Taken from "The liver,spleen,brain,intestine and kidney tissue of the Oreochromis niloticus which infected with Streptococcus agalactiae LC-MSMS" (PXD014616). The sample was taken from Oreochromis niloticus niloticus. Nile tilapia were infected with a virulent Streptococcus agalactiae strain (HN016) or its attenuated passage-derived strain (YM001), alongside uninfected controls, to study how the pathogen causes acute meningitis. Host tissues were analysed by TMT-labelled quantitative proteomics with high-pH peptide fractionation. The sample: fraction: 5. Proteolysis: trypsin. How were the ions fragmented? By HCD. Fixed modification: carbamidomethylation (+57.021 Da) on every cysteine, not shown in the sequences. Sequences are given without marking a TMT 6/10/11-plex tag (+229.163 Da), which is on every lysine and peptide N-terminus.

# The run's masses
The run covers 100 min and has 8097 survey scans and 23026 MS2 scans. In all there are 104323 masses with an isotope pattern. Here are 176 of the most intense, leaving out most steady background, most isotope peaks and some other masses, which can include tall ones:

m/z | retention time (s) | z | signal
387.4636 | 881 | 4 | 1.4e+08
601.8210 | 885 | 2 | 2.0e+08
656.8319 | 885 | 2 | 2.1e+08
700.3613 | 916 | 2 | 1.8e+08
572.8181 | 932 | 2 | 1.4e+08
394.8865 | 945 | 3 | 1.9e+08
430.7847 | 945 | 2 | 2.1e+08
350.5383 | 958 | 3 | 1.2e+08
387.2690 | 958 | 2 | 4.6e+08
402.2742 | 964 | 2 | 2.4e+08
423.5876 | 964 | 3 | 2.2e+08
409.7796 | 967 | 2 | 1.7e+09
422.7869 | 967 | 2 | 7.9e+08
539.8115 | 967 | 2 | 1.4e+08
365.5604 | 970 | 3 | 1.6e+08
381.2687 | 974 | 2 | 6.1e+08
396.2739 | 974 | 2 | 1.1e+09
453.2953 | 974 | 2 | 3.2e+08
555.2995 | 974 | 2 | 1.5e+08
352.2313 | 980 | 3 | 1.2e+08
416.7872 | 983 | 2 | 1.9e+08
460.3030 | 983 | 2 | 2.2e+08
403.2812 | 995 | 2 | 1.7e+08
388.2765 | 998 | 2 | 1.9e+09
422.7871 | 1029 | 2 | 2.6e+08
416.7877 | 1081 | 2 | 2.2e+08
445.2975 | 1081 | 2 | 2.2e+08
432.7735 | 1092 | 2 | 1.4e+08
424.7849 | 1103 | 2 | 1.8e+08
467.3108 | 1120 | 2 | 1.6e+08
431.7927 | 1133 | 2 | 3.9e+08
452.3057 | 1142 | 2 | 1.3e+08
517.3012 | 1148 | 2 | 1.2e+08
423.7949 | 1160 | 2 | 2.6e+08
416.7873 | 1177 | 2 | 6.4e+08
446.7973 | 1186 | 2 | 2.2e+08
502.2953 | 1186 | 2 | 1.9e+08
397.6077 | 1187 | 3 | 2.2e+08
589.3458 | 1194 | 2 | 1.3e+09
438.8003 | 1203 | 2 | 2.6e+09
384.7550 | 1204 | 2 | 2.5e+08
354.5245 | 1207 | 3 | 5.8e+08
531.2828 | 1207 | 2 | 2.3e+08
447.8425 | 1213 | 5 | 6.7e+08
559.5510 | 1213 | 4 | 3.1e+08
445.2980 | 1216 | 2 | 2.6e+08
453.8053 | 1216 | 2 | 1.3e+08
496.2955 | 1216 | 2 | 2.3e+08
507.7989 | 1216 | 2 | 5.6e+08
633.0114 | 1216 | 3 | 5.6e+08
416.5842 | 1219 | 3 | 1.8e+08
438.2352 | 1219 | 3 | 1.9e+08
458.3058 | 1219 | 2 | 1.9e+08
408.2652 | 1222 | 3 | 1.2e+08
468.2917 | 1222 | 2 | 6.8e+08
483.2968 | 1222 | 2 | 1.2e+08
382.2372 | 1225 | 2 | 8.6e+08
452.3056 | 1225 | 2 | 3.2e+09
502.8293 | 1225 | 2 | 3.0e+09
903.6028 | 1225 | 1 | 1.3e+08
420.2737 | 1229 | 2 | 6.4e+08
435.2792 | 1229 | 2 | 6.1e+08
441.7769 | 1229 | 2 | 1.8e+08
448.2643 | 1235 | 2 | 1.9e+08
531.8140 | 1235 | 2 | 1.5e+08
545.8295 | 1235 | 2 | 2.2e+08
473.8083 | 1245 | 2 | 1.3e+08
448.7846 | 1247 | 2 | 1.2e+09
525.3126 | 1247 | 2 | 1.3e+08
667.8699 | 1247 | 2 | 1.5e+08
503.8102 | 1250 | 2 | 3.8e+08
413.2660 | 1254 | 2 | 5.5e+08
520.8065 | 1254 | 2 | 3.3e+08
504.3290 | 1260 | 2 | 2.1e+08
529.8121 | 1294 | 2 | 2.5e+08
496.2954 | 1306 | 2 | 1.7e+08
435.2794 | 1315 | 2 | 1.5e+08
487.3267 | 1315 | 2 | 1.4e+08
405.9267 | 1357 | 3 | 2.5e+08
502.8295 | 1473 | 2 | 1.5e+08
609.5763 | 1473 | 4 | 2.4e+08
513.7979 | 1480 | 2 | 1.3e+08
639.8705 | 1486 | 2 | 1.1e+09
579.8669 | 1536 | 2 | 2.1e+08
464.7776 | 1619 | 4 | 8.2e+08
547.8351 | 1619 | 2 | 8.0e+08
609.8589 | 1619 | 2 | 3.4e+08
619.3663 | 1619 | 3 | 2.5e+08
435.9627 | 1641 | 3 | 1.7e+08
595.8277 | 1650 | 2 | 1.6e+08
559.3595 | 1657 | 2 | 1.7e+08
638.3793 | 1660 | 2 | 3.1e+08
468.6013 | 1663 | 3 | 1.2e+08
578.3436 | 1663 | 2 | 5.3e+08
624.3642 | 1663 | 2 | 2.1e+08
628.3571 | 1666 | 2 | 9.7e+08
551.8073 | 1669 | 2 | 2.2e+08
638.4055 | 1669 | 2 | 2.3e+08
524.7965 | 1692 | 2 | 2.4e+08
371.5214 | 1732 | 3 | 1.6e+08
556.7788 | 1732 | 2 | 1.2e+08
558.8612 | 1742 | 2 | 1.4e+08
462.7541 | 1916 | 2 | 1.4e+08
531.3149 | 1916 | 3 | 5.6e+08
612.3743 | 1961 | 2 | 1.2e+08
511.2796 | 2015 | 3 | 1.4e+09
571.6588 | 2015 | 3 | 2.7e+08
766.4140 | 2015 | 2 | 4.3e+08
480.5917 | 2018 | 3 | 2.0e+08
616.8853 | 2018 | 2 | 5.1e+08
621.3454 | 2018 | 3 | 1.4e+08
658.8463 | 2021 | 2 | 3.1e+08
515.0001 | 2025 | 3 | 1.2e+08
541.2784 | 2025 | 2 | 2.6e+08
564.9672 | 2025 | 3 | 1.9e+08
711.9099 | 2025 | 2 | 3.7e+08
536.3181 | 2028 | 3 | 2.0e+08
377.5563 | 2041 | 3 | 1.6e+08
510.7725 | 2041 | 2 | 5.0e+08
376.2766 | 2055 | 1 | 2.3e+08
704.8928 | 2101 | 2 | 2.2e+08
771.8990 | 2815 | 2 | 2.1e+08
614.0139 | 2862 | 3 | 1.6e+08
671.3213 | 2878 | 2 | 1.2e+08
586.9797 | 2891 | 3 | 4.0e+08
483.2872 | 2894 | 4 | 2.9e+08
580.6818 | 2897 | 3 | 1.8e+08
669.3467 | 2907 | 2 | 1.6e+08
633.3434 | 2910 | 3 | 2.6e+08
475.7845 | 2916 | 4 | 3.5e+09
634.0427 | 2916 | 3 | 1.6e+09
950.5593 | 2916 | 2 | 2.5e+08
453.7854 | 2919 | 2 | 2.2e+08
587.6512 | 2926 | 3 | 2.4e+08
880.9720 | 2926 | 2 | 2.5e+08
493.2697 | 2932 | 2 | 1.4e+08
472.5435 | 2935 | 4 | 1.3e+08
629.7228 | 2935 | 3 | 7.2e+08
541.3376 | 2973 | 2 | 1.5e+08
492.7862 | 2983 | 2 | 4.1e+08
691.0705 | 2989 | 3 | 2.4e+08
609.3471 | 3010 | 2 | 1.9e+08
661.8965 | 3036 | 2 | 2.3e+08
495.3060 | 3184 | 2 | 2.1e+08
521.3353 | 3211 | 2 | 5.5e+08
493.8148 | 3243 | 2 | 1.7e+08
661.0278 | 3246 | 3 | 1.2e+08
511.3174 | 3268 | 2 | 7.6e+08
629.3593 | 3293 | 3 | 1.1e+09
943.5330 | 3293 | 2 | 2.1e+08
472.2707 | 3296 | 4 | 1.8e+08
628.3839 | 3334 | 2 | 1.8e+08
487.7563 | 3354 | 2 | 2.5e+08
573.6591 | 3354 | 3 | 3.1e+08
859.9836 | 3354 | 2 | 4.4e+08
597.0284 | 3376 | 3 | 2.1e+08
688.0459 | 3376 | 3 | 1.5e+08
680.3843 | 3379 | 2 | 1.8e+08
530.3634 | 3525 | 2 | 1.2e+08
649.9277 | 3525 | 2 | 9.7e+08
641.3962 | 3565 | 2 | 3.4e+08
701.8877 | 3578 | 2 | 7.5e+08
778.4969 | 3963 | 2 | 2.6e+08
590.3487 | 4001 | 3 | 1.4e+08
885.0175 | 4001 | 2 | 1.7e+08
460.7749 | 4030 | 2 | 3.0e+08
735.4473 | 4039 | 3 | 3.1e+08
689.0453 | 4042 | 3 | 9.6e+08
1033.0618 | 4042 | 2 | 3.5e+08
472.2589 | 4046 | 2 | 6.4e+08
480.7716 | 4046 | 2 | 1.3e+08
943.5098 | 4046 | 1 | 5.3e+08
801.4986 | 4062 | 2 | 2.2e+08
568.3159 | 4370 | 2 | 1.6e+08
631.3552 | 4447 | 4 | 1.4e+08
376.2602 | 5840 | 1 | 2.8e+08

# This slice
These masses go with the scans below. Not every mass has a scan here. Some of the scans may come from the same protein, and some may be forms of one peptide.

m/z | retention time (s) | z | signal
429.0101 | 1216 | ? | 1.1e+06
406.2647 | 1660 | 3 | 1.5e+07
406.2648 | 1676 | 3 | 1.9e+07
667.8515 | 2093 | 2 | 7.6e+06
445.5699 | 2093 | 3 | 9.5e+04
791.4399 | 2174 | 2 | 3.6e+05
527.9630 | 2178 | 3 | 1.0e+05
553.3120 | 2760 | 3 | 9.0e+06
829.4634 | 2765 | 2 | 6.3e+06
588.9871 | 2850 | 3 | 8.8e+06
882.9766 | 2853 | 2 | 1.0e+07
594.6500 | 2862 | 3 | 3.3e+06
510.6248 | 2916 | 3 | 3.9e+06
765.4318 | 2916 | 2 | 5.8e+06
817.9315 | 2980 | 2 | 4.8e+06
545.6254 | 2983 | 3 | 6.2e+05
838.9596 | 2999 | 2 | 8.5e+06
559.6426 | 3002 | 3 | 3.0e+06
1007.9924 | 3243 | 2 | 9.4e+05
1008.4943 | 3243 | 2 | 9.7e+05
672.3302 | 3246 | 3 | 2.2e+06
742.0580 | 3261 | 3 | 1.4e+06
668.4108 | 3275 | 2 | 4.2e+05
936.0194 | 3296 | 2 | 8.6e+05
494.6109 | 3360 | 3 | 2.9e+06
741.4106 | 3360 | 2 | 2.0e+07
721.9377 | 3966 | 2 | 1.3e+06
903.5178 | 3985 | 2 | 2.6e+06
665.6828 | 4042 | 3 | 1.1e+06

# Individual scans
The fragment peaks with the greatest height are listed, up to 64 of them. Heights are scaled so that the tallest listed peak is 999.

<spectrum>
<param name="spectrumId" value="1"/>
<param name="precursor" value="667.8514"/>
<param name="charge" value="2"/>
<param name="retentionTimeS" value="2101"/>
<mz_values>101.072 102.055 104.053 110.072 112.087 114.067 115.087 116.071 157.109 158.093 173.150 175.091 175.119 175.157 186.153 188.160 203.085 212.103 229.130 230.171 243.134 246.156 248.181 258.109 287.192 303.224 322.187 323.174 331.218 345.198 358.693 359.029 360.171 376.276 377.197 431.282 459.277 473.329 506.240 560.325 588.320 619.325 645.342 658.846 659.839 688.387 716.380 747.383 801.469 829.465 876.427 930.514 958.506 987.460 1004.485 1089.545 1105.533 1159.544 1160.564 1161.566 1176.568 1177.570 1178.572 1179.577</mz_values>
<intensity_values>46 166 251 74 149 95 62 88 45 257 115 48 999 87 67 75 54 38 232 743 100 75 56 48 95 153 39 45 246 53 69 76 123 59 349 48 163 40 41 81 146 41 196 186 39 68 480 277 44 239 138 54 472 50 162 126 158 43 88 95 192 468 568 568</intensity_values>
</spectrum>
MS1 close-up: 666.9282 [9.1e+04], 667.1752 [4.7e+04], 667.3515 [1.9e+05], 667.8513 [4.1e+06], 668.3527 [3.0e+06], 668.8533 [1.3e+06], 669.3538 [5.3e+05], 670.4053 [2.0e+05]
Matched peaks:
175.119  y1
230.171  intact tag
716.380  b5
958.506  b7
377.197  y3
747.383  y7
158.093  y1-NH3
104.053  imm. M
331.218  b1
829.465  b6
229.130  y2-NH3
645.342  b4
658.846  precursor-H2O++
102.055  imm. E
459.277  b2
1004.485  y9
303.224  a1
112.087  imm. R-NH3
588.320  b3
876.427  y8
1089.545  b8
360.171  y3-NH3
243.134  internal LE
560.325  a3
246.156  y2
688.387  a5
203.085  internal MA
930.514  a7
987.460  y9-NH3
175.091  internal MA-CO
258.109  internal QE
431.282  a2
101.072  imm. Q
157.109  y1-H2O
801.469  a6
506.240  y4
619.325  y5
Suggested sequence: TQEGALEMAR 99%

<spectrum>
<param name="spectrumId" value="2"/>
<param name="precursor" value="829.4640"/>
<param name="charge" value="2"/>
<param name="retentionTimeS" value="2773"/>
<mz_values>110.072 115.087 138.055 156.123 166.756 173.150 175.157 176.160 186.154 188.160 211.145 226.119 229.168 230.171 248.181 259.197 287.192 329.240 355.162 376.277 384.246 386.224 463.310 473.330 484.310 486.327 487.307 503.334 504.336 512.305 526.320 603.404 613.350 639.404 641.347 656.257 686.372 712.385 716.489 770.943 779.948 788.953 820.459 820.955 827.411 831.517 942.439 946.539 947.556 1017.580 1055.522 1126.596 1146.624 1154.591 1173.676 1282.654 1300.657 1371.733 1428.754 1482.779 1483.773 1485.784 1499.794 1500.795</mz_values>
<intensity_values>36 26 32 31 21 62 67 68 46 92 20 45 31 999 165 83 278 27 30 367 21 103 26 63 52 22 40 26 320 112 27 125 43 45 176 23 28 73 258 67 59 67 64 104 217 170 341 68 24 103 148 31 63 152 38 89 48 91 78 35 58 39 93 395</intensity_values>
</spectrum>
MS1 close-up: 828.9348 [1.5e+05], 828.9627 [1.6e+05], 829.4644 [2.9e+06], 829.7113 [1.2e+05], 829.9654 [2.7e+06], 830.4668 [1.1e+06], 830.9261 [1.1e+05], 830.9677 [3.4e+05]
Matched peaks:
230.171  intact tag
376.277  y1
942.439  b7
504.336  y2
287.192  b1
716.489  y4
827.411  b6
641.347  b4
831.517  y5
1154.591  b9
1055.522  b8
603.404  y3
512.305  b3
820.955  precursor-NH3++
1017.580  y7
1371.733  y10
1282.654  b10
259.197  a1
712.385  b5
946.539  y6
820.459  precursor-H2O++
1146.624  y8
484.310  a3
226.119  internal PQ
613.350  a4
487.307  y2-NH3
1126.596  a9
355.162  internal PQE
686.372  y10++
656.257  internal PQEADD
486.327  y2-H2O
384.246  b2
Suggested sequence: GPQEADDLVQK 99%

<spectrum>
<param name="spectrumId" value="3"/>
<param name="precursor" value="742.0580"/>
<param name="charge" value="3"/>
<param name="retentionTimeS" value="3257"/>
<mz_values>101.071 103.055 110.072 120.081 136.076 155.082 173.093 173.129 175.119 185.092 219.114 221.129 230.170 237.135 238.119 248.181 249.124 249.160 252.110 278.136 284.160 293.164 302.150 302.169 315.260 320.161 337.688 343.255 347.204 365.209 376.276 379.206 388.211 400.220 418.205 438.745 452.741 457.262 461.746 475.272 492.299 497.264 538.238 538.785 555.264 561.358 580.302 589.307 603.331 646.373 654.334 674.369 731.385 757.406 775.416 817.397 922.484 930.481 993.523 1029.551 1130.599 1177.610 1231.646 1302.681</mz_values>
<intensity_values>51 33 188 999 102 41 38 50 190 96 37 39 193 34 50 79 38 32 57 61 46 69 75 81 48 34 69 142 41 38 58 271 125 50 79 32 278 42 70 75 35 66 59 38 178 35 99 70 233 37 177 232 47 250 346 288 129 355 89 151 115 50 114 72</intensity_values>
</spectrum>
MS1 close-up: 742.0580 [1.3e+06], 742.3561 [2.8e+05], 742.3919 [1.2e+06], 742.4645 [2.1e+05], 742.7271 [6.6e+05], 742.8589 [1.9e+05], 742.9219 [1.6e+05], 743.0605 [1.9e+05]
Matched peaks:
120.081  imm. F
930.481  y7
775.416  b6
817.397  y6
757.406  b6-H2O
603.331  b4
674.369  b5
230.170  intact tag
175.119  y1
110.072  imm. H
555.264  y4
654.334  y5
1029.551  y8
922.484  b7
1130.599  y9
1231.646  y10
136.076  imm. Y
993.523  b8
302.169  internal TTV
418.205  y3
475.272  b3
302.150  internal ATF-H2O
1302.681  y11
278.136  y4++
538.238  y4-NH3
252.110  internal HN
101.071  imm. Q
1177.610  b10-H2O
284.160  internal TTV-H2O
457.262  b3-H2O
155.082  internal AT-H2O
221.129  internal TF-CO
249.124  internal TF
173.093  internal AT
646.373  a5
219.114  internal FA
320.161  internal ATF
237.135  internal VH
Suggested sequence: GSTQATFATTVLYVHNER 99%

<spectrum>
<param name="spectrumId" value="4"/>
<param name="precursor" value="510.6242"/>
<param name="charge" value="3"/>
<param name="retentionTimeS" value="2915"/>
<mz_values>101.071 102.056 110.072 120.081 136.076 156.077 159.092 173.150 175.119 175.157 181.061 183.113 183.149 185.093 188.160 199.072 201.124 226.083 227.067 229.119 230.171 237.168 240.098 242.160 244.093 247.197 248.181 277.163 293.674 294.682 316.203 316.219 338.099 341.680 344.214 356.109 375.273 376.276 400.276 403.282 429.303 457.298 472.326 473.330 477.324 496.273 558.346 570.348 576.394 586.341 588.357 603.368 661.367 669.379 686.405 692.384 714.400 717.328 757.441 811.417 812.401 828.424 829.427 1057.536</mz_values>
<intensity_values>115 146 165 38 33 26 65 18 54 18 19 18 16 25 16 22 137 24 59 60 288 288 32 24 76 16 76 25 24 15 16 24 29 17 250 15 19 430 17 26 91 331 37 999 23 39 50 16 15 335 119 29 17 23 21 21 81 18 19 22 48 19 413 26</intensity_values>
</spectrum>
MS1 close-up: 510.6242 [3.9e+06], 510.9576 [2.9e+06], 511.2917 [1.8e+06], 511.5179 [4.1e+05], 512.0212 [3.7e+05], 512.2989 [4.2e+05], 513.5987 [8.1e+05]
Matched peaks:
473.330  y2
376.276  y1
829.427  b5
586.341  b3
457.298  b2
230.171  intact tag
237.168  y2++
344.214  b1
102.056  imm. E
201.124  internal DI-CO
588.357  y3
101.071  imm. Q
429.303  a2
714.400  b4
244.093  internal QD
229.119  internal DI
558.346  a3
812.401  b5-NH3
1057.536  b7
316.219  a1
811.417  b5-H2O
686.405  a4
570.348  y3-H2O
294.682  y3++
Suggested sequence: NLEQDIDPK 99%

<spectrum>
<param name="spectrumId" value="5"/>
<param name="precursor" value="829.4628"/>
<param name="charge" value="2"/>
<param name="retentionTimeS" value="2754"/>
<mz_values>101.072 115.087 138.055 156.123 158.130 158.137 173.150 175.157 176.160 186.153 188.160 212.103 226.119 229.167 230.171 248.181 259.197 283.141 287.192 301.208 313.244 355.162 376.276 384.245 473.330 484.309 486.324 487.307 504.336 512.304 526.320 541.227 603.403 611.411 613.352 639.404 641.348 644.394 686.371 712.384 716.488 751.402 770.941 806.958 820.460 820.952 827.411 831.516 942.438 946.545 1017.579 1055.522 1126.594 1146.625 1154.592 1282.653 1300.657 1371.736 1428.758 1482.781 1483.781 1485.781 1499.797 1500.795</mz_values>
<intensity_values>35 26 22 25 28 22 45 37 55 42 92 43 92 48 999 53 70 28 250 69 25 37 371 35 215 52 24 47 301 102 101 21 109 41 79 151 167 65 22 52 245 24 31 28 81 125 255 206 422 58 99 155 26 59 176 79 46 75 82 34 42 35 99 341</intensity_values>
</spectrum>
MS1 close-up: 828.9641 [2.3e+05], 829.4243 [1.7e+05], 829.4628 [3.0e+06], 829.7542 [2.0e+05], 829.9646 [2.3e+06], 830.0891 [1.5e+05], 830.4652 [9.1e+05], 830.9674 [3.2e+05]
The same precursor as scan 2 and at about the same time. Shared peaks include that scan's y3, y4, y5, y6, y7, y8, y10 and y10++.
Matched peaks:
230.171  intact tag
942.438  b7
376.276  y1
504.336  y2
827.411  b6
287.192  b1
716.488  y4
831.516  y5
1154.592  b9
641.348  b4
1055.522  b8
820.952  precursor-NH3++
603.403  y3
512.304  b3
1017.579  y7
226.119  internal PQ
820.460  precursor-H2O++
613.352  a4
1282.653  b10
1371.736  y10
259.197  a1
1146.625  y8
946.545  y6
484.309  a3
712.384  b5
487.307  y2-NH3
355.162  internal PQE
101.072  imm. Q
384.245  b2
1126.594  a9
486.324  y2-H2O
686.371  y10++
541.227  internal PQEAD
Suggested sequence: GPQEADDLVQK 99%

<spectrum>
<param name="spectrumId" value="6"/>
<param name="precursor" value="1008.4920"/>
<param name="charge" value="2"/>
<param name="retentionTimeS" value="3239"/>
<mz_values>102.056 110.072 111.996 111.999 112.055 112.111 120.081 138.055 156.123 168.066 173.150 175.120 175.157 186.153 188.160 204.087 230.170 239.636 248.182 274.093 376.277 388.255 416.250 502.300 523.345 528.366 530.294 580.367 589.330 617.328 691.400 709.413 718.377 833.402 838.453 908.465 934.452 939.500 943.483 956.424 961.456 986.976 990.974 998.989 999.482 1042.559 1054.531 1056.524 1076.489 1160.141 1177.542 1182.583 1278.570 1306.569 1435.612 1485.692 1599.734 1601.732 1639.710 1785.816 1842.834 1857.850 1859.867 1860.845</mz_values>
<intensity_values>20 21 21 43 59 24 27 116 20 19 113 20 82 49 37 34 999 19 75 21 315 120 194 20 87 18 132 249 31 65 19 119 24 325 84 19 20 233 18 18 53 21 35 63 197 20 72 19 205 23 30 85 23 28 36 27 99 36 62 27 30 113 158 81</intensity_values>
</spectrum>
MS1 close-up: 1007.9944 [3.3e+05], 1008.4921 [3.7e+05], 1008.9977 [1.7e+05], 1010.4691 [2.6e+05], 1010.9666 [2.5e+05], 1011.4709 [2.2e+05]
Matched peaks:
230.170  intact tag
833.402  b5
376.277  y1
580.367  y3
939.500  y6
1076.489  b7
999.482  precursor-NH3++
416.250  b1
530.294  b2
388.255  a1
709.413  y4
1599.734  y12
523.345  y2
1182.583  y8
838.453  y5
1054.531  y7
617.328  b3
998.989  precursor-H2O++
1639.710  b12
961.456  b6
1435.612  b10
589.330  a3
1177.542  b8
1306.569  b9
120.081  imm. F
1485.692  y11
718.377  b4
102.056  imm. E
502.300  a2
691.400  y4-H2O
Suggested sequence: WNSTDQDTEEGFK with an M+1 precursor 99%

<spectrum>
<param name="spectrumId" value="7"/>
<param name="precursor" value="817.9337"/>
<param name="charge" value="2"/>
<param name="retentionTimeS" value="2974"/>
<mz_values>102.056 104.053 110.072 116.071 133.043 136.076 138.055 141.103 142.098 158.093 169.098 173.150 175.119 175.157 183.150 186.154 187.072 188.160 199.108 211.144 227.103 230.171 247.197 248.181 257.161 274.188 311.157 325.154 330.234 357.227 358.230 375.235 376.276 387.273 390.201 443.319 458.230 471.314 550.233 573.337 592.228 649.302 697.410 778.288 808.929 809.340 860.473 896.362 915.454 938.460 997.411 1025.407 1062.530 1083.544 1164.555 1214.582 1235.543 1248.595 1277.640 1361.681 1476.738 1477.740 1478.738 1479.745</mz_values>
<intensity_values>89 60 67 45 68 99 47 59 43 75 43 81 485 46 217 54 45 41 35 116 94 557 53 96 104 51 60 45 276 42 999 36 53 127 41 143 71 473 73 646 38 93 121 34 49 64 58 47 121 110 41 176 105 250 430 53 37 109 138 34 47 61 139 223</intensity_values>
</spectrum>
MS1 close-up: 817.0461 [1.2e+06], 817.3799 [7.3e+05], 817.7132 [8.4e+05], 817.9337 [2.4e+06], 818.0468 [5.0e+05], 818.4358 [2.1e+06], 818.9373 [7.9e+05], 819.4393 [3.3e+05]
Matched peaks:
358.230  b1
573.337  y5
230.171  intact tag
175.119  y1
471.314  b2
1164.555  y10
330.234  a1
183.150  internal LP-CO
443.319  a2
1277.640  y11
387.273  y3
697.410  b4
211.144  internal LP
938.460  y8
1248.595  b9
1062.530  b7
257.161  y2-NH3
136.076  imm. Y
227.103  internal PE
102.056  imm. E
158.093  y1-NH3
860.473  b5
274.188  y2
808.929  precursor-H2O++
187.072  internal GE
592.228  internal PEYSD
199.108  internal PE-CO
1361.681  b10
Suggested sequence: QLPEYSDGEIVR 99%
Probably co-isolated: CCVCSEPIMPAPGQEETVR (3+, m/z 817.04): y3 375.235, b2 550.233, b3 649.302, b5 896.362, y8 915.454, b6 1025.407, y10 1083.544, y11 1214.582, b8 1235.543

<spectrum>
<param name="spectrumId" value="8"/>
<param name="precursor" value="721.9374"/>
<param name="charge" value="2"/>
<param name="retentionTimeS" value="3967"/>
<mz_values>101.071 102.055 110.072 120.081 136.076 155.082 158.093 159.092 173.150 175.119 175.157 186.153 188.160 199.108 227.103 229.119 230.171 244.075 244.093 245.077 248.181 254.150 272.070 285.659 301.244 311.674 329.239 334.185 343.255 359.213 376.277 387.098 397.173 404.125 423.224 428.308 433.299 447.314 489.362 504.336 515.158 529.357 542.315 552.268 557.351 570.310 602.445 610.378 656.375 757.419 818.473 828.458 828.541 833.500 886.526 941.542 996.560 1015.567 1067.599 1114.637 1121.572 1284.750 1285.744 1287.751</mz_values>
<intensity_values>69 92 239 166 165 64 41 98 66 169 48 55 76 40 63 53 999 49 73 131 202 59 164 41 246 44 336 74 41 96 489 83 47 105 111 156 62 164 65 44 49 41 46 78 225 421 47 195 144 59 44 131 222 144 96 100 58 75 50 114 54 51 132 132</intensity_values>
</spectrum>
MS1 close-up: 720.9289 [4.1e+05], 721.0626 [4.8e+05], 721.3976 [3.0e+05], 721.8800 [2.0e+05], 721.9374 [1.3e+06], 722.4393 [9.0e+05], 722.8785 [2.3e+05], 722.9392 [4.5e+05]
Matched peaks:
230.171  intact tag
376.277  y1
329.239  b1
301.244  a1
557.351  b3
610.378  y3
136.076  imm. Y
447.314  y2
428.308  b2
833.500  b5
1114.637  y7
886.526  y5
102.055  imm. E
1015.567  y6
996.560  b6
1067.599  b7
529.357  a3
Suggested sequence: VVEYLYAK 99%

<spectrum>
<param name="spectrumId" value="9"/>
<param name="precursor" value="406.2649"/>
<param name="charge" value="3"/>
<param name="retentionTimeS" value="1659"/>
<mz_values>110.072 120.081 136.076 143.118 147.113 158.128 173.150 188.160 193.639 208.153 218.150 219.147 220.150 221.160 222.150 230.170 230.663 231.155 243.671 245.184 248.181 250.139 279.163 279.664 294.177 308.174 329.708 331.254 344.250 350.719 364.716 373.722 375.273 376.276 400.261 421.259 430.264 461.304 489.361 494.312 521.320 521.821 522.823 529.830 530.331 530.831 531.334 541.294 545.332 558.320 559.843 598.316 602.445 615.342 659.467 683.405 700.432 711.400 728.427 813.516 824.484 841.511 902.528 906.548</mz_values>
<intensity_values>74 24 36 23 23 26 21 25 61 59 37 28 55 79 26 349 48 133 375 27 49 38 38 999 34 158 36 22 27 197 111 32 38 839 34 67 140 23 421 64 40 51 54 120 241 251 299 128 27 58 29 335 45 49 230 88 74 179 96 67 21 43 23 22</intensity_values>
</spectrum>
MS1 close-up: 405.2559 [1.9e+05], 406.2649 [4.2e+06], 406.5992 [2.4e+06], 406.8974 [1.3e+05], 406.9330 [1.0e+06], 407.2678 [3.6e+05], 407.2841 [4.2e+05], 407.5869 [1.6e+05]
Matched peaks:
279.664  b3++
376.276  y1
489.361  y2
230.170  intact tag
530.331  a3
659.467  y4
711.400  b5-NH3
541.294  b3-NH3
364.716  b5++
728.427  b5
700.432  a5
421.259  b6++
813.516  a6
193.639  b1++
558.320  b3
841.511  b6
400.261  precursor-H2O+++
245.184  y2++
824.484  b6-NH3
Suggested sequence: RDGVALK 65%

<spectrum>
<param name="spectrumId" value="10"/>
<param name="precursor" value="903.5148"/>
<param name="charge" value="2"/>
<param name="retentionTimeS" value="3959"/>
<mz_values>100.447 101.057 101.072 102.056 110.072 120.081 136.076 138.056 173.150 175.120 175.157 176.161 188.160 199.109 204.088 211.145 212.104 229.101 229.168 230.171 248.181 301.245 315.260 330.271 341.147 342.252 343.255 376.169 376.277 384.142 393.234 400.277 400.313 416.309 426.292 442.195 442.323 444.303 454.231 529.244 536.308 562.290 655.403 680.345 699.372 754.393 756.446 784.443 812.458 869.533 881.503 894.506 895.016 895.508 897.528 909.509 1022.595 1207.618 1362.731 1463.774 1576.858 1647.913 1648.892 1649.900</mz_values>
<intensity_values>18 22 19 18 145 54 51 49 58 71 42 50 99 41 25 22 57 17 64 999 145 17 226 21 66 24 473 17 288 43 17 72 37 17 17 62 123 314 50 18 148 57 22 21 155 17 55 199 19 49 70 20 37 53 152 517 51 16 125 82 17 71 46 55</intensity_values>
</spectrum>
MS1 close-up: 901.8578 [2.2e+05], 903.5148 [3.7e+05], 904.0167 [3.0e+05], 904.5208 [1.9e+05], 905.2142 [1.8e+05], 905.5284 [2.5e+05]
Matched peaks:
230.171  intact tag
909.509  y5
343.255  b1
444.303  b2
376.277  y1
315.260  a1
784.443  b5
699.372  y3
897.528  b6
536.308  y2
1362.731  y9
1463.774  y10
341.147  internal PNE
442.195  internal TPNE
212.104  internal PN
756.446  a5
136.076  imm. Y
1022.595  y6
454.231  internal PNEI
869.533  a6
199.109  internal TP
655.403  b4
211.145  internal IP
894.506  precursor-H2O++
812.458  y4
102.056  imm. E
426.292  b2-H2O
416.309  a2
Suggested sequence: ITPNEIPIYCK 99%

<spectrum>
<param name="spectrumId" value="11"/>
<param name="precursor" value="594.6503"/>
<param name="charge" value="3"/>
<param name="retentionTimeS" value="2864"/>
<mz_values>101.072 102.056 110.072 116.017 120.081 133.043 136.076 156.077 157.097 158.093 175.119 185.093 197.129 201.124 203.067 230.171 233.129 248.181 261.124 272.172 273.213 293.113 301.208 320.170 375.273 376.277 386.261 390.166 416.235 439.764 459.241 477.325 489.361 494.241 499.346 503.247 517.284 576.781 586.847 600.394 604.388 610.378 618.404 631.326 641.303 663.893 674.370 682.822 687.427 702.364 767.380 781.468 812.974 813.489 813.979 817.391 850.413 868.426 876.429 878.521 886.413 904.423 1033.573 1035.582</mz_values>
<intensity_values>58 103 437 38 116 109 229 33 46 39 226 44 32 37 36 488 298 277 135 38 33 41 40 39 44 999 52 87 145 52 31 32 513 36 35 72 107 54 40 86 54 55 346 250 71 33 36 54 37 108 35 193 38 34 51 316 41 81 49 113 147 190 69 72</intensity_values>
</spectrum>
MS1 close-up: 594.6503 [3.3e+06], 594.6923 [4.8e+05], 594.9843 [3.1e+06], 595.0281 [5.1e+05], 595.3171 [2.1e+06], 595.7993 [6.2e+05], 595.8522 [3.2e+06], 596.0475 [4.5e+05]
Matched peaks:
376.277  y1
489.361  y2
230.171  intact tag
618.404  y3
817.391  b6
233.129  internal PY-CO
631.326  b4
136.076  imm. Y
781.468  y4
904.423  b7
886.413  b7-H2O
416.235  b2
261.124  internal PY
878.521  y5
702.364  b5
517.284  b3
102.056  imm. E
390.166  internal PYE
600.394  y3-H2O
439.764  y5++
876.429  a7
157.097  internal SP-CO
185.093  internal SP
293.113  internal YE
301.208  b1
203.067  internal DS
674.370  a5
273.213  a1
Suggested sequence: ADTNADSPYELK 99%

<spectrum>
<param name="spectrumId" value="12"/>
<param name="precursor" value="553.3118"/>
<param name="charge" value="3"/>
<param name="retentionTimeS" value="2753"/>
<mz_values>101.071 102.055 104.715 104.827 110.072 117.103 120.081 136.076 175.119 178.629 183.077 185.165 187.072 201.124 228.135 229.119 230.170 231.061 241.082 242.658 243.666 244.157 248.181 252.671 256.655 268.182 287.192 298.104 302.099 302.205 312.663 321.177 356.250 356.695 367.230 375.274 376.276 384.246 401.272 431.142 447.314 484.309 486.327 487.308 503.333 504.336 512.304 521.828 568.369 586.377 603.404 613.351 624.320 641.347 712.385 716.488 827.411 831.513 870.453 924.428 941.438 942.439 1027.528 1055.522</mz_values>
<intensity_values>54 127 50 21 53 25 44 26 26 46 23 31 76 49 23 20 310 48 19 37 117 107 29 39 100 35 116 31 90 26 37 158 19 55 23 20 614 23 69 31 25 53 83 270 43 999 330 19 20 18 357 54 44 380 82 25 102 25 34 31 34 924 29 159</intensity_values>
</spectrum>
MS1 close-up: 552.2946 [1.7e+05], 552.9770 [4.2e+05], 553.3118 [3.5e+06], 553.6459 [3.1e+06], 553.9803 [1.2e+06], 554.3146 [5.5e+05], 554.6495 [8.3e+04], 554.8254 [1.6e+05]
Same neutral mass as scan 2, at another charge and at about the same time. Shared peaks include scan 2's b6, b7, b8, y1, y2, y3, y4 and y5.
Matched peaks:
504.336  y2
942.439  b7
376.276  y1
641.347  b4
603.404  y3
512.304  b3
230.170  intact tag
487.308  y2-NH3
1055.522  b8
102.055  imm. E
287.192  b1
244.157  y2-NH3++
827.411  b6
302.099  internal ADD
486.327  y2-H2O
712.385  b5
187.072  internal AD
101.071  imm. Q
613.351  a4
484.309  a3
201.124  internal DL-CO
231.061  internal DD
624.320  b4-NH3
252.671  y2++
924.428  b7-H2O
431.142  internal EADD
1027.528  a8
302.205  y3++
716.488  y4
831.513  y5
384.246  b2
228.135  internal VQ
229.119  internal DL
356.250  a2
586.377  y3-NH3
Suggested sequence: GPQEADDLVQK 99%

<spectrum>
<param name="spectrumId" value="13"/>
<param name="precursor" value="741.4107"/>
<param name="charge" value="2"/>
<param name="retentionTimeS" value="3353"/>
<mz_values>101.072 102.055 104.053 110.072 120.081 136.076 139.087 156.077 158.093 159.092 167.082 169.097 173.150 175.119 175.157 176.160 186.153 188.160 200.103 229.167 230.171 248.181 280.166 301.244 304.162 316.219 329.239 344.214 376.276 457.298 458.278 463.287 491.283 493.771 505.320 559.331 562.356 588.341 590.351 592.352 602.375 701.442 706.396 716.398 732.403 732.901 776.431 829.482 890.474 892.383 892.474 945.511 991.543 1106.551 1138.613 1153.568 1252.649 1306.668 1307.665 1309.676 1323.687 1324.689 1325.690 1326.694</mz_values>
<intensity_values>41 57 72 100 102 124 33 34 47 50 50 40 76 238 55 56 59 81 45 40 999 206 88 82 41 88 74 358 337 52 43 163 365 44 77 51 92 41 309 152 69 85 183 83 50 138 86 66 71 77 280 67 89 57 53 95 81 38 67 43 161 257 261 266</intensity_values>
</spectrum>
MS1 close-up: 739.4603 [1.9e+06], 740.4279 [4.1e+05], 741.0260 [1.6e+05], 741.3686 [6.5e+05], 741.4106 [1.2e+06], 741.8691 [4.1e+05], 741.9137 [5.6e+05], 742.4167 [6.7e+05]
Matched peaks:
230.171  intact tag
491.283  b2
344.214  b1
376.276  y1
590.351  b3
892.474  y5
706.396  y4
463.287  a2
592.352  y3
732.901  precursor-NH3++
120.081  imm. F
562.356  a3
991.543  y6
316.219  a1
776.431  b4
505.320  y2
890.474  b5
102.055  imm. E
1106.551  b7
1138.613  y7
159.092  imm. W
732.403  precursor-H2O++
Suggested sequence: NFVWNSEK 99%

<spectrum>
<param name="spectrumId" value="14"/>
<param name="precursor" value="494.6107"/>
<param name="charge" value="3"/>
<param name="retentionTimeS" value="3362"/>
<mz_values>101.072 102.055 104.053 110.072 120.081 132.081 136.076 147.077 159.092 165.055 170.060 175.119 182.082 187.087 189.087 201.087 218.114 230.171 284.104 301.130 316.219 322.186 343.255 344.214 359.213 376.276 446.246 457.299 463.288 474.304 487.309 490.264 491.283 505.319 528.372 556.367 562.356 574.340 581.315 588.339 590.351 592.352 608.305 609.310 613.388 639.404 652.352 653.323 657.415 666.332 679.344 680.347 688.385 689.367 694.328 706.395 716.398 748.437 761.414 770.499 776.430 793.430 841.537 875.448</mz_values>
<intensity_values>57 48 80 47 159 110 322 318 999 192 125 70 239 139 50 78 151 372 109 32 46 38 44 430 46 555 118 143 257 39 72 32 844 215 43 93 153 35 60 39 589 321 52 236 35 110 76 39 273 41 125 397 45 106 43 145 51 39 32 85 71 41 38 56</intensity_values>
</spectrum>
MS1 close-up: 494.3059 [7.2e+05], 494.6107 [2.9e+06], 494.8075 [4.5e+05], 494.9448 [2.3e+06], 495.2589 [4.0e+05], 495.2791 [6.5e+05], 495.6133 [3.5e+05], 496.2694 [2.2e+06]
Same neutral mass as scan 13, in a different charge state and at about the same time. Recurring here: that scan's b1, b2, b3, b4, y1, y2, y3 and y4.
Matched peaks:
159.092  imm. W
491.283  b2
590.351  b3
376.276  y1
344.214  b1
230.171  intact tag
592.352  y3
463.288  a2
505.319  y2
120.081  imm. F
562.356  a3
706.395  y4
689.367  y4-NH3
487.309  y2-H2O
776.430  b4
875.448  y5-NH3
102.055  imm. E
316.219  a1
688.385  y4-H2O
748.437  a4
574.340  y3-H2O
301.130  internal WN
Suggested sequence: NFVWNSEK 99%

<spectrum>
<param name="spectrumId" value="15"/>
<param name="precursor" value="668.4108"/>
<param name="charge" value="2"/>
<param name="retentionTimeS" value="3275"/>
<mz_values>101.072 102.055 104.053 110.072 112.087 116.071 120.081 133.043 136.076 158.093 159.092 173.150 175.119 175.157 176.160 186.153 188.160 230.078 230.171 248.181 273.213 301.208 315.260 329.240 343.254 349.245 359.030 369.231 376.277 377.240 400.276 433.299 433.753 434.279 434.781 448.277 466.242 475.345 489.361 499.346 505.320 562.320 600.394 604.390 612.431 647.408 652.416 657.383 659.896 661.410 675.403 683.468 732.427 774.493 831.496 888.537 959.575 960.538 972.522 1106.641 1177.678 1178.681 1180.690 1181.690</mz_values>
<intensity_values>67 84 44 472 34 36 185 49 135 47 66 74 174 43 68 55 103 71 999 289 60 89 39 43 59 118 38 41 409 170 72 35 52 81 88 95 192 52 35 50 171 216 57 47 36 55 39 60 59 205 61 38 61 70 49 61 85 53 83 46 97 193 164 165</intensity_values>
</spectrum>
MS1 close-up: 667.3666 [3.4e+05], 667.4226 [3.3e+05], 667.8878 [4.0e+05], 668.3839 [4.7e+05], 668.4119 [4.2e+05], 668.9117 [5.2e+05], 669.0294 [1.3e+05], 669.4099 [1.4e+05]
Matched peaks:
230.171  intact tag
376.277  y1
562.320  b3
661.410  y4
120.081  imm. F
505.320  y2
377.240  b1
349.245  a1
448.277  b2
959.575  y7
102.055  imm. E
774.493  y5
888.537  y6
732.427  b5
675.403  b4
659.896  precursor-NH3++
647.408  a4
960.538  b7
831.496  b6
604.390  y3
Suggested sequence: FANIGVEK 90%

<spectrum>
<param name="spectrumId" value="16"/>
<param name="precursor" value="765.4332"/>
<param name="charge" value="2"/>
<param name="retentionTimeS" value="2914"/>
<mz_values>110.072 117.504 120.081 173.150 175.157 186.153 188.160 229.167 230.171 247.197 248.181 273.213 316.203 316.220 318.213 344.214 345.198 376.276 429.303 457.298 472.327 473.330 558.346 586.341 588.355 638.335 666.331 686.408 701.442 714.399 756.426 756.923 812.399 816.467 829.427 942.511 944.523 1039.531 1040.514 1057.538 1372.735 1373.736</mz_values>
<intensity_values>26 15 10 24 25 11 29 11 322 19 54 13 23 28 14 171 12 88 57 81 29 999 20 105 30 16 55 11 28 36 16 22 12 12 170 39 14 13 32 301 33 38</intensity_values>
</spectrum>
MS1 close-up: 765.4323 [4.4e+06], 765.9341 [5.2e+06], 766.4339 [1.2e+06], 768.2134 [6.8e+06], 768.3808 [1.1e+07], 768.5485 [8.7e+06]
Same neutral mass as scan 4, in a different charge state and at about the same time. The peaks in common include scan 4's b2, b3, b4, b5, b7, y1, y2 and y3.
Matched peaks:
473.330  y2
230.171  intact tag
1057.538  b7
344.214  b1
829.427  b5
586.341  b3
376.276  y1
457.298  b2
429.303  a2
942.511  b6
714.399  b4
1040.514  b7-NH3
588.355  y3
701.442  y4
316.220  a1
756.923  precursor-NH3++
558.346  a3
756.426  precursor-H2O++
944.523  y6
1039.531  b7-H2O
812.399  b5-NH3
816.467  y5
686.408  a4
Suggested sequence: NLEQDIDPK 99%

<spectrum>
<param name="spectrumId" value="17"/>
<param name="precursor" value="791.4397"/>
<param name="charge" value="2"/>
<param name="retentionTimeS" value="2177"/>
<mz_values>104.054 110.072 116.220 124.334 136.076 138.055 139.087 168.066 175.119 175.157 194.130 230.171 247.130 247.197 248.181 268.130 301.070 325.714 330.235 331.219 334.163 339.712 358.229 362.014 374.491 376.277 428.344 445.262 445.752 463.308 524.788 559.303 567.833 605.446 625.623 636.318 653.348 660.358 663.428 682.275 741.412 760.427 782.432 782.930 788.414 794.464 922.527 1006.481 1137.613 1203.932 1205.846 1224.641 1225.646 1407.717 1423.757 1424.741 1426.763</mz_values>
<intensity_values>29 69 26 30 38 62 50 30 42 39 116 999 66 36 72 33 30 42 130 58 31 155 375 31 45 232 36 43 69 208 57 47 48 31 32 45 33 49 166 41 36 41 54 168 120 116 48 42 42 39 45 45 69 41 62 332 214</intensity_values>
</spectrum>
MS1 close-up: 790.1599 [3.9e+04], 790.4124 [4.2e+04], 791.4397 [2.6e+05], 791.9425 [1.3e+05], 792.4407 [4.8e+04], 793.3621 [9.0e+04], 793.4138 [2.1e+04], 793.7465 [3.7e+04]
Matched peaks:
230.171  intact tag
358.229  b1
376.277  y1
463.308  y2
782.930  precursor-NH3++
663.428  y4
330.235  a1
788.414  b5
794.464  y5
782.432  precursor-H2O++
660.358  b4
922.527  y6
559.303  b3
1224.641  y9
445.262  b2
1006.481  b7
1137.613  y8
104.054  imm. M
Suggested sequence: QSNTQMSLSK 99%

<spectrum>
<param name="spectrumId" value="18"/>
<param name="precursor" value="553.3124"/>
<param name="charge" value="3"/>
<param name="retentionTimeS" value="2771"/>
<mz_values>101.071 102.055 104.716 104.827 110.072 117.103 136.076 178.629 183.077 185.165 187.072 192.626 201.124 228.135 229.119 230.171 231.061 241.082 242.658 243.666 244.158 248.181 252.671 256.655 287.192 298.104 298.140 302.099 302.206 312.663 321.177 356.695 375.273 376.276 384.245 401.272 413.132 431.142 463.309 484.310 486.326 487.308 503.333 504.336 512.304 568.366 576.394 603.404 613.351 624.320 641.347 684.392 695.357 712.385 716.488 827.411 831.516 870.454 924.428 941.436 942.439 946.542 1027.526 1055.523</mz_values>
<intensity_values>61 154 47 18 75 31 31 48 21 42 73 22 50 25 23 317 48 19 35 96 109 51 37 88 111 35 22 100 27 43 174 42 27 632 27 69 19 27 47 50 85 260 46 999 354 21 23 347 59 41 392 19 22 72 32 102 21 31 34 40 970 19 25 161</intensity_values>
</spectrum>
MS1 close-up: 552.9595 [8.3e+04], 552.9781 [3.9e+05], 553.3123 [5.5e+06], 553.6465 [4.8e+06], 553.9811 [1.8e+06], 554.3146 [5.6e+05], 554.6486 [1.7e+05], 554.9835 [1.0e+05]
The same precursor as scan 12 and at about the same time. Shared peaks include that scan's b8, y1, y2, y2++, y3, y3++, y4 and y5.
Matched peaks:
504.336  y2
942.439  b7
376.276  y1
641.347  b4
512.304  b3
603.404  y3
230.171  intact tag
487.308  y2-NH3
1055.523  b8
102.055  imm. E
287.192  b1
244.158  y2-NH3++
827.411  b6
302.099  internal ADD
486.326  y2-H2O
187.072  internal AD
712.385  b5
101.071  imm. Q
613.351  a4
484.310  a3
201.124  internal DL-CO
231.061  internal DD
624.320  b4-NH3
252.671  y2++
924.428  b7-H2O
716.488  y4
302.206  y3++
384.245  b2
431.142  internal EADD
1027.526  a8
228.135  internal VQ
229.119  internal DL
695.357  b5-NH3
831.516  y5
946.542  y6
684.392  a5
Suggested sequence: GPQEADDLVQK 99%

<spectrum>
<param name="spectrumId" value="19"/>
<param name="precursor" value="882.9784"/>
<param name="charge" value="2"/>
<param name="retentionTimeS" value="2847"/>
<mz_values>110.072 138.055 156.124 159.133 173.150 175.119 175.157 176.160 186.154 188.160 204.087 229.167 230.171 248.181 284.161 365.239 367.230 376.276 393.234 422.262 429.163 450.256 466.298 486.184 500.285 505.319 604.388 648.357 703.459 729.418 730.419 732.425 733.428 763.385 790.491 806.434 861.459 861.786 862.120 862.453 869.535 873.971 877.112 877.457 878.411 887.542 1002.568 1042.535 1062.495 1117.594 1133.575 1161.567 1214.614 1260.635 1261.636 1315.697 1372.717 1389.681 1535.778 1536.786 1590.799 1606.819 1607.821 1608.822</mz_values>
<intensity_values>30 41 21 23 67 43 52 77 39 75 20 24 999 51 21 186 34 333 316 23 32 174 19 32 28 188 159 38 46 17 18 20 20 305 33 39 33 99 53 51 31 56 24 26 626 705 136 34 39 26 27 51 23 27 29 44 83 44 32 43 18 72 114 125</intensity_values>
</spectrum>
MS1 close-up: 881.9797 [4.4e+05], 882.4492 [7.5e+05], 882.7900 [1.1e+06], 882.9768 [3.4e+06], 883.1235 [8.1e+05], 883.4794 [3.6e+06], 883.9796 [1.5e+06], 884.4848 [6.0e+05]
Matched peaks:
230.171  intact tag
887.542  y6
878.411  b6
376.276  y1
393.234  b1
763.385  b5
505.319  y2
365.239  a1
450.256  b2
604.388  y3
1002.568  y7
1372.717  y11
873.971  precursor-H2O++
1161.567  b9
703.459  y4
1315.697  y10
1389.681  b11
1062.495  b8
648.357  b4
790.491  y5
429.163  internal PTDD
869.535  y6-H2O
1261.636  b10 isotope
1133.575  a9
1260.635  b10
1117.594  y8
422.262  a2
284.161  internal PSV
Suggested sequence: YGPTDDPSVVEK 99%

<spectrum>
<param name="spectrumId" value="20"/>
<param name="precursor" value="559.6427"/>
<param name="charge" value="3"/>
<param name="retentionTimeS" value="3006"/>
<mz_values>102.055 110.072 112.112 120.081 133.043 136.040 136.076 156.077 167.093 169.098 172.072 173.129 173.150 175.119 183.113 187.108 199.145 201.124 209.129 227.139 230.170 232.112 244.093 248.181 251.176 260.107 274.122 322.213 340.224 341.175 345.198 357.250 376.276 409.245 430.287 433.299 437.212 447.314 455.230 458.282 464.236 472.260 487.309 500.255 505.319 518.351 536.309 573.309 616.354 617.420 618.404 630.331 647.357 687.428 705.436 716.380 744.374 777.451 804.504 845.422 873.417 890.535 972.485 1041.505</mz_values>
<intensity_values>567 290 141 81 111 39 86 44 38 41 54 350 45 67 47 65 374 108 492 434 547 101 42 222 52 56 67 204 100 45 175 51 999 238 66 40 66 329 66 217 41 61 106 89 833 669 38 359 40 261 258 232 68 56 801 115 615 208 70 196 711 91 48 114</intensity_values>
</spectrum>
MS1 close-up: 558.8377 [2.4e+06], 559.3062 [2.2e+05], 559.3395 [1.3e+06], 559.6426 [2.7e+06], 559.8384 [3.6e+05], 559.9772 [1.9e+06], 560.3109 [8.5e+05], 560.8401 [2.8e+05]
Matched peaks:
376.276  y1
505.319  y2
705.436  y4
873.417  b6
744.374  b5
102.055  imm. E
230.170  intact tag
573.309  b3
173.129  internal SL-CO
618.404  y3
630.331  b4
458.282  b2
845.422  a6
345.198  b1
716.380  a5
1041.505  b8-H2O
201.124  internal SL
487.309  y2-H2O
804.504  y5
430.287  a2
187.108  internal VS
687.428  y4-H2O
172.072  internal GN
972.485  b7
183.113  internal SL-H2O
244.093  internal NE
169.098  internal VS-H2O
Suggested sequence: DIDGNEVSLEK 99%

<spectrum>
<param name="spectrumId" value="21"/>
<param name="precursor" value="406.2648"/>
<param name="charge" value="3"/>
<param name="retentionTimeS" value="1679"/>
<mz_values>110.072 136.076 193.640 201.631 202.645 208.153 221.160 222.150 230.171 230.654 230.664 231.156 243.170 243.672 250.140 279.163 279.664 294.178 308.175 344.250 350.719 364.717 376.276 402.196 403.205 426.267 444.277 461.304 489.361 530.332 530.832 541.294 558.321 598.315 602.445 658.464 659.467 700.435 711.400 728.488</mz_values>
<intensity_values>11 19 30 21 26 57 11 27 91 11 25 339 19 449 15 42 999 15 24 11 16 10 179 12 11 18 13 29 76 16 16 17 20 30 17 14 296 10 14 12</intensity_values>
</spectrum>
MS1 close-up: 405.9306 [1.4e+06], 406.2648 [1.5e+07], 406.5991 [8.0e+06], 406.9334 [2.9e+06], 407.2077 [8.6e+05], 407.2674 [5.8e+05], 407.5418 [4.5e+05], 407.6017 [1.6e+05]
Matched peaks:
279.664  b3++
659.467  y4
376.276  y1
230.171  intact tag
489.361  y2
193.640  b1++
558.321  b3
541.294  b3-NH3
711.400  b5-NH3
364.717  b5++
Suggested sequence: RDGVALK 65%; or RGDVALK 15%

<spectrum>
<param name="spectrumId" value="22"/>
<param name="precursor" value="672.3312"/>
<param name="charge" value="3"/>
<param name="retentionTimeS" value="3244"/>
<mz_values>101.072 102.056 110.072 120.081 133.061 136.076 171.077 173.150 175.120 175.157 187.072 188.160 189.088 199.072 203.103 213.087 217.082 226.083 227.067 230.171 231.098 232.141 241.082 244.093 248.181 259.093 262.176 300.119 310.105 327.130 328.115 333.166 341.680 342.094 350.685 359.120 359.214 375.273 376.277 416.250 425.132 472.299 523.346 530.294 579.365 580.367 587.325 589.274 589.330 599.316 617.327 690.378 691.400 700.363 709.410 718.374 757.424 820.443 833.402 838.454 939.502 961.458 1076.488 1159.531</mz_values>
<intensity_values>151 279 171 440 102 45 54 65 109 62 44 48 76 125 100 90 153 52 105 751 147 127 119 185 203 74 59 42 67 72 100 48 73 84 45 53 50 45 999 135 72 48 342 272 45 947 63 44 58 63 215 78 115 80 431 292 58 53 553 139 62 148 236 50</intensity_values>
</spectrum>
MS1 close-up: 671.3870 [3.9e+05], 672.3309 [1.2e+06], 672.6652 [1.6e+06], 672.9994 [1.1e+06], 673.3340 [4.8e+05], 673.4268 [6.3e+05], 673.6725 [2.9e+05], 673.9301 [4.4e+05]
Matched peaks:
376.277  y1
580.367  y3
230.171  intact tag
833.402  b5
120.081  imm. F
709.410  y4
523.346  y2
718.374  b4
102.056  imm. E
530.294  b2
1076.488  b7
617.327  b3
244.093  internal DQ
217.082  internal TD
101.072  imm. Q
961.458  b6
231.098  internal TE
838.454  y5
416.250  b1
199.072  internal TD-H2O
241.082  internal EE-H2O
691.400  y4-H2O
203.103  internal TE-CO
213.087  internal TE-H2O
700.363  b4-H2O
690.378  a4
189.088  internal ST
259.093  internal EE
599.316  b3-H2O
939.502  y6
262.176  y2++
589.330  a3
171.077  internal ST-H2O
820.443  y5-H2O
359.120  internal DQD
1159.531  b8-H2O
187.072  internal EG
Suggested sequence: WNSTDQDTEEGFK 99%

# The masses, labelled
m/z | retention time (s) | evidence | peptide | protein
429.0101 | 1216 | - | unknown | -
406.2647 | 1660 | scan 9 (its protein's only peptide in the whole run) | RDGVALK (uncertain) | si:dkey-88l16.3, if the peptide is right (rests on one peptide)
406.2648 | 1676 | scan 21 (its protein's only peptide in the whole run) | RDGVALK (uncertain) | si:dkey-88l16.3, if the peptide is right (rests on one peptide)
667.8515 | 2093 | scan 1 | TQEGALEMAR | MYG1
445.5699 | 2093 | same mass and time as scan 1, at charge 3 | TQEGALEMAR | MYG1
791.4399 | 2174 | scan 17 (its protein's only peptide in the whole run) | QSNTQMSLSK | vwa11 (rests on one peptide)
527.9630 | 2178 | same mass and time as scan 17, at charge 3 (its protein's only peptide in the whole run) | QSNTQMSLSK | vwa11 (rests on one peptide)
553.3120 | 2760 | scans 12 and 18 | GPQEADDLVQK | G6PD
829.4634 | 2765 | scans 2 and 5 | GPQEADDLVQK | G6PD
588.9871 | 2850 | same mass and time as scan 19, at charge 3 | YGPTDDPSVVEK | GPX4
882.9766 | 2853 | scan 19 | YGPTDDPSVVEK | GPX4
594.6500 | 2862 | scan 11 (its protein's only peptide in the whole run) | ADTNADSPYELK | ACP6 (rests on one peptide)
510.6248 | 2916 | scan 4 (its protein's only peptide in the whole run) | NLEQDIDPK | Kallikrein-2 (I3KCL4) (rests on one peptide)
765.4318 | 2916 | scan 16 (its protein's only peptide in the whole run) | NLEQDIDPK | Kallikrein-2 (I3KCL4) (rests on one peptide)
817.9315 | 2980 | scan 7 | QLPEYSDGEIVR | MYG1
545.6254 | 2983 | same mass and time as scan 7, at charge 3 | QLPEYSDGEIVR | MYG1
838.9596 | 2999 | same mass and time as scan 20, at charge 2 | DIDGNEVSLEK | GPX4
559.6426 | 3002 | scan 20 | DIDGNEVSLEK | GPX4
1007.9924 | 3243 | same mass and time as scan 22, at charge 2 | WNSTDQDTEEGFK | MYG1
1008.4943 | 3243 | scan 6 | WNSTDQDTEEGFK with an M+1 precursor | MYG1
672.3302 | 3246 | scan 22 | WNSTDQDTEEGFK | MYG1
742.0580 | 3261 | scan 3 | GSTQATFATTVLYVHNER | G6PD
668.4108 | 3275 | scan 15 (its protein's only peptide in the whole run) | FANIGVEK | adam10a (rests on one peptide)
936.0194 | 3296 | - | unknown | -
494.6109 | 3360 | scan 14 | NFVWNSEK | ATP1B1
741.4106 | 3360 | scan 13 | NFVWNSEK | ATP1B1
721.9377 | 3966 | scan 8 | VVEYLYAK | ME2
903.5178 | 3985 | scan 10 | ITPNEIPIYCK | ATP1B1
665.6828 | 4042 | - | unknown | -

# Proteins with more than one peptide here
- Scans 1, 6, 7 and 22: 3 peptides of Myg1 exonuclease (MYG1, I3JC73). These scans cover residues 90-101, 228-240 and 376-385 of its 400 residues.
- Scans 2, 3, 5, 12 and 18: 2 peptides of Glucose-6-phosphate 1-dehydrogenase (G6PD, A0A669CCU8). These scans cover residues 376-393 and 533-543 of its 560 residues.
- Scans 10, 13 and 14: 2 peptides of Sodium/potassium-transporting ATPase subunit beta (ATP1B1, I3KT86). These scans cover residues 13-20 and 198-208 of its 294 residues.
- Scans 19 and 20: 2 peptides of Glutathione peroxidase (GPX4, A0A669EXD0). These scans cover residues 42-52 and 174-185 of its 191 residues.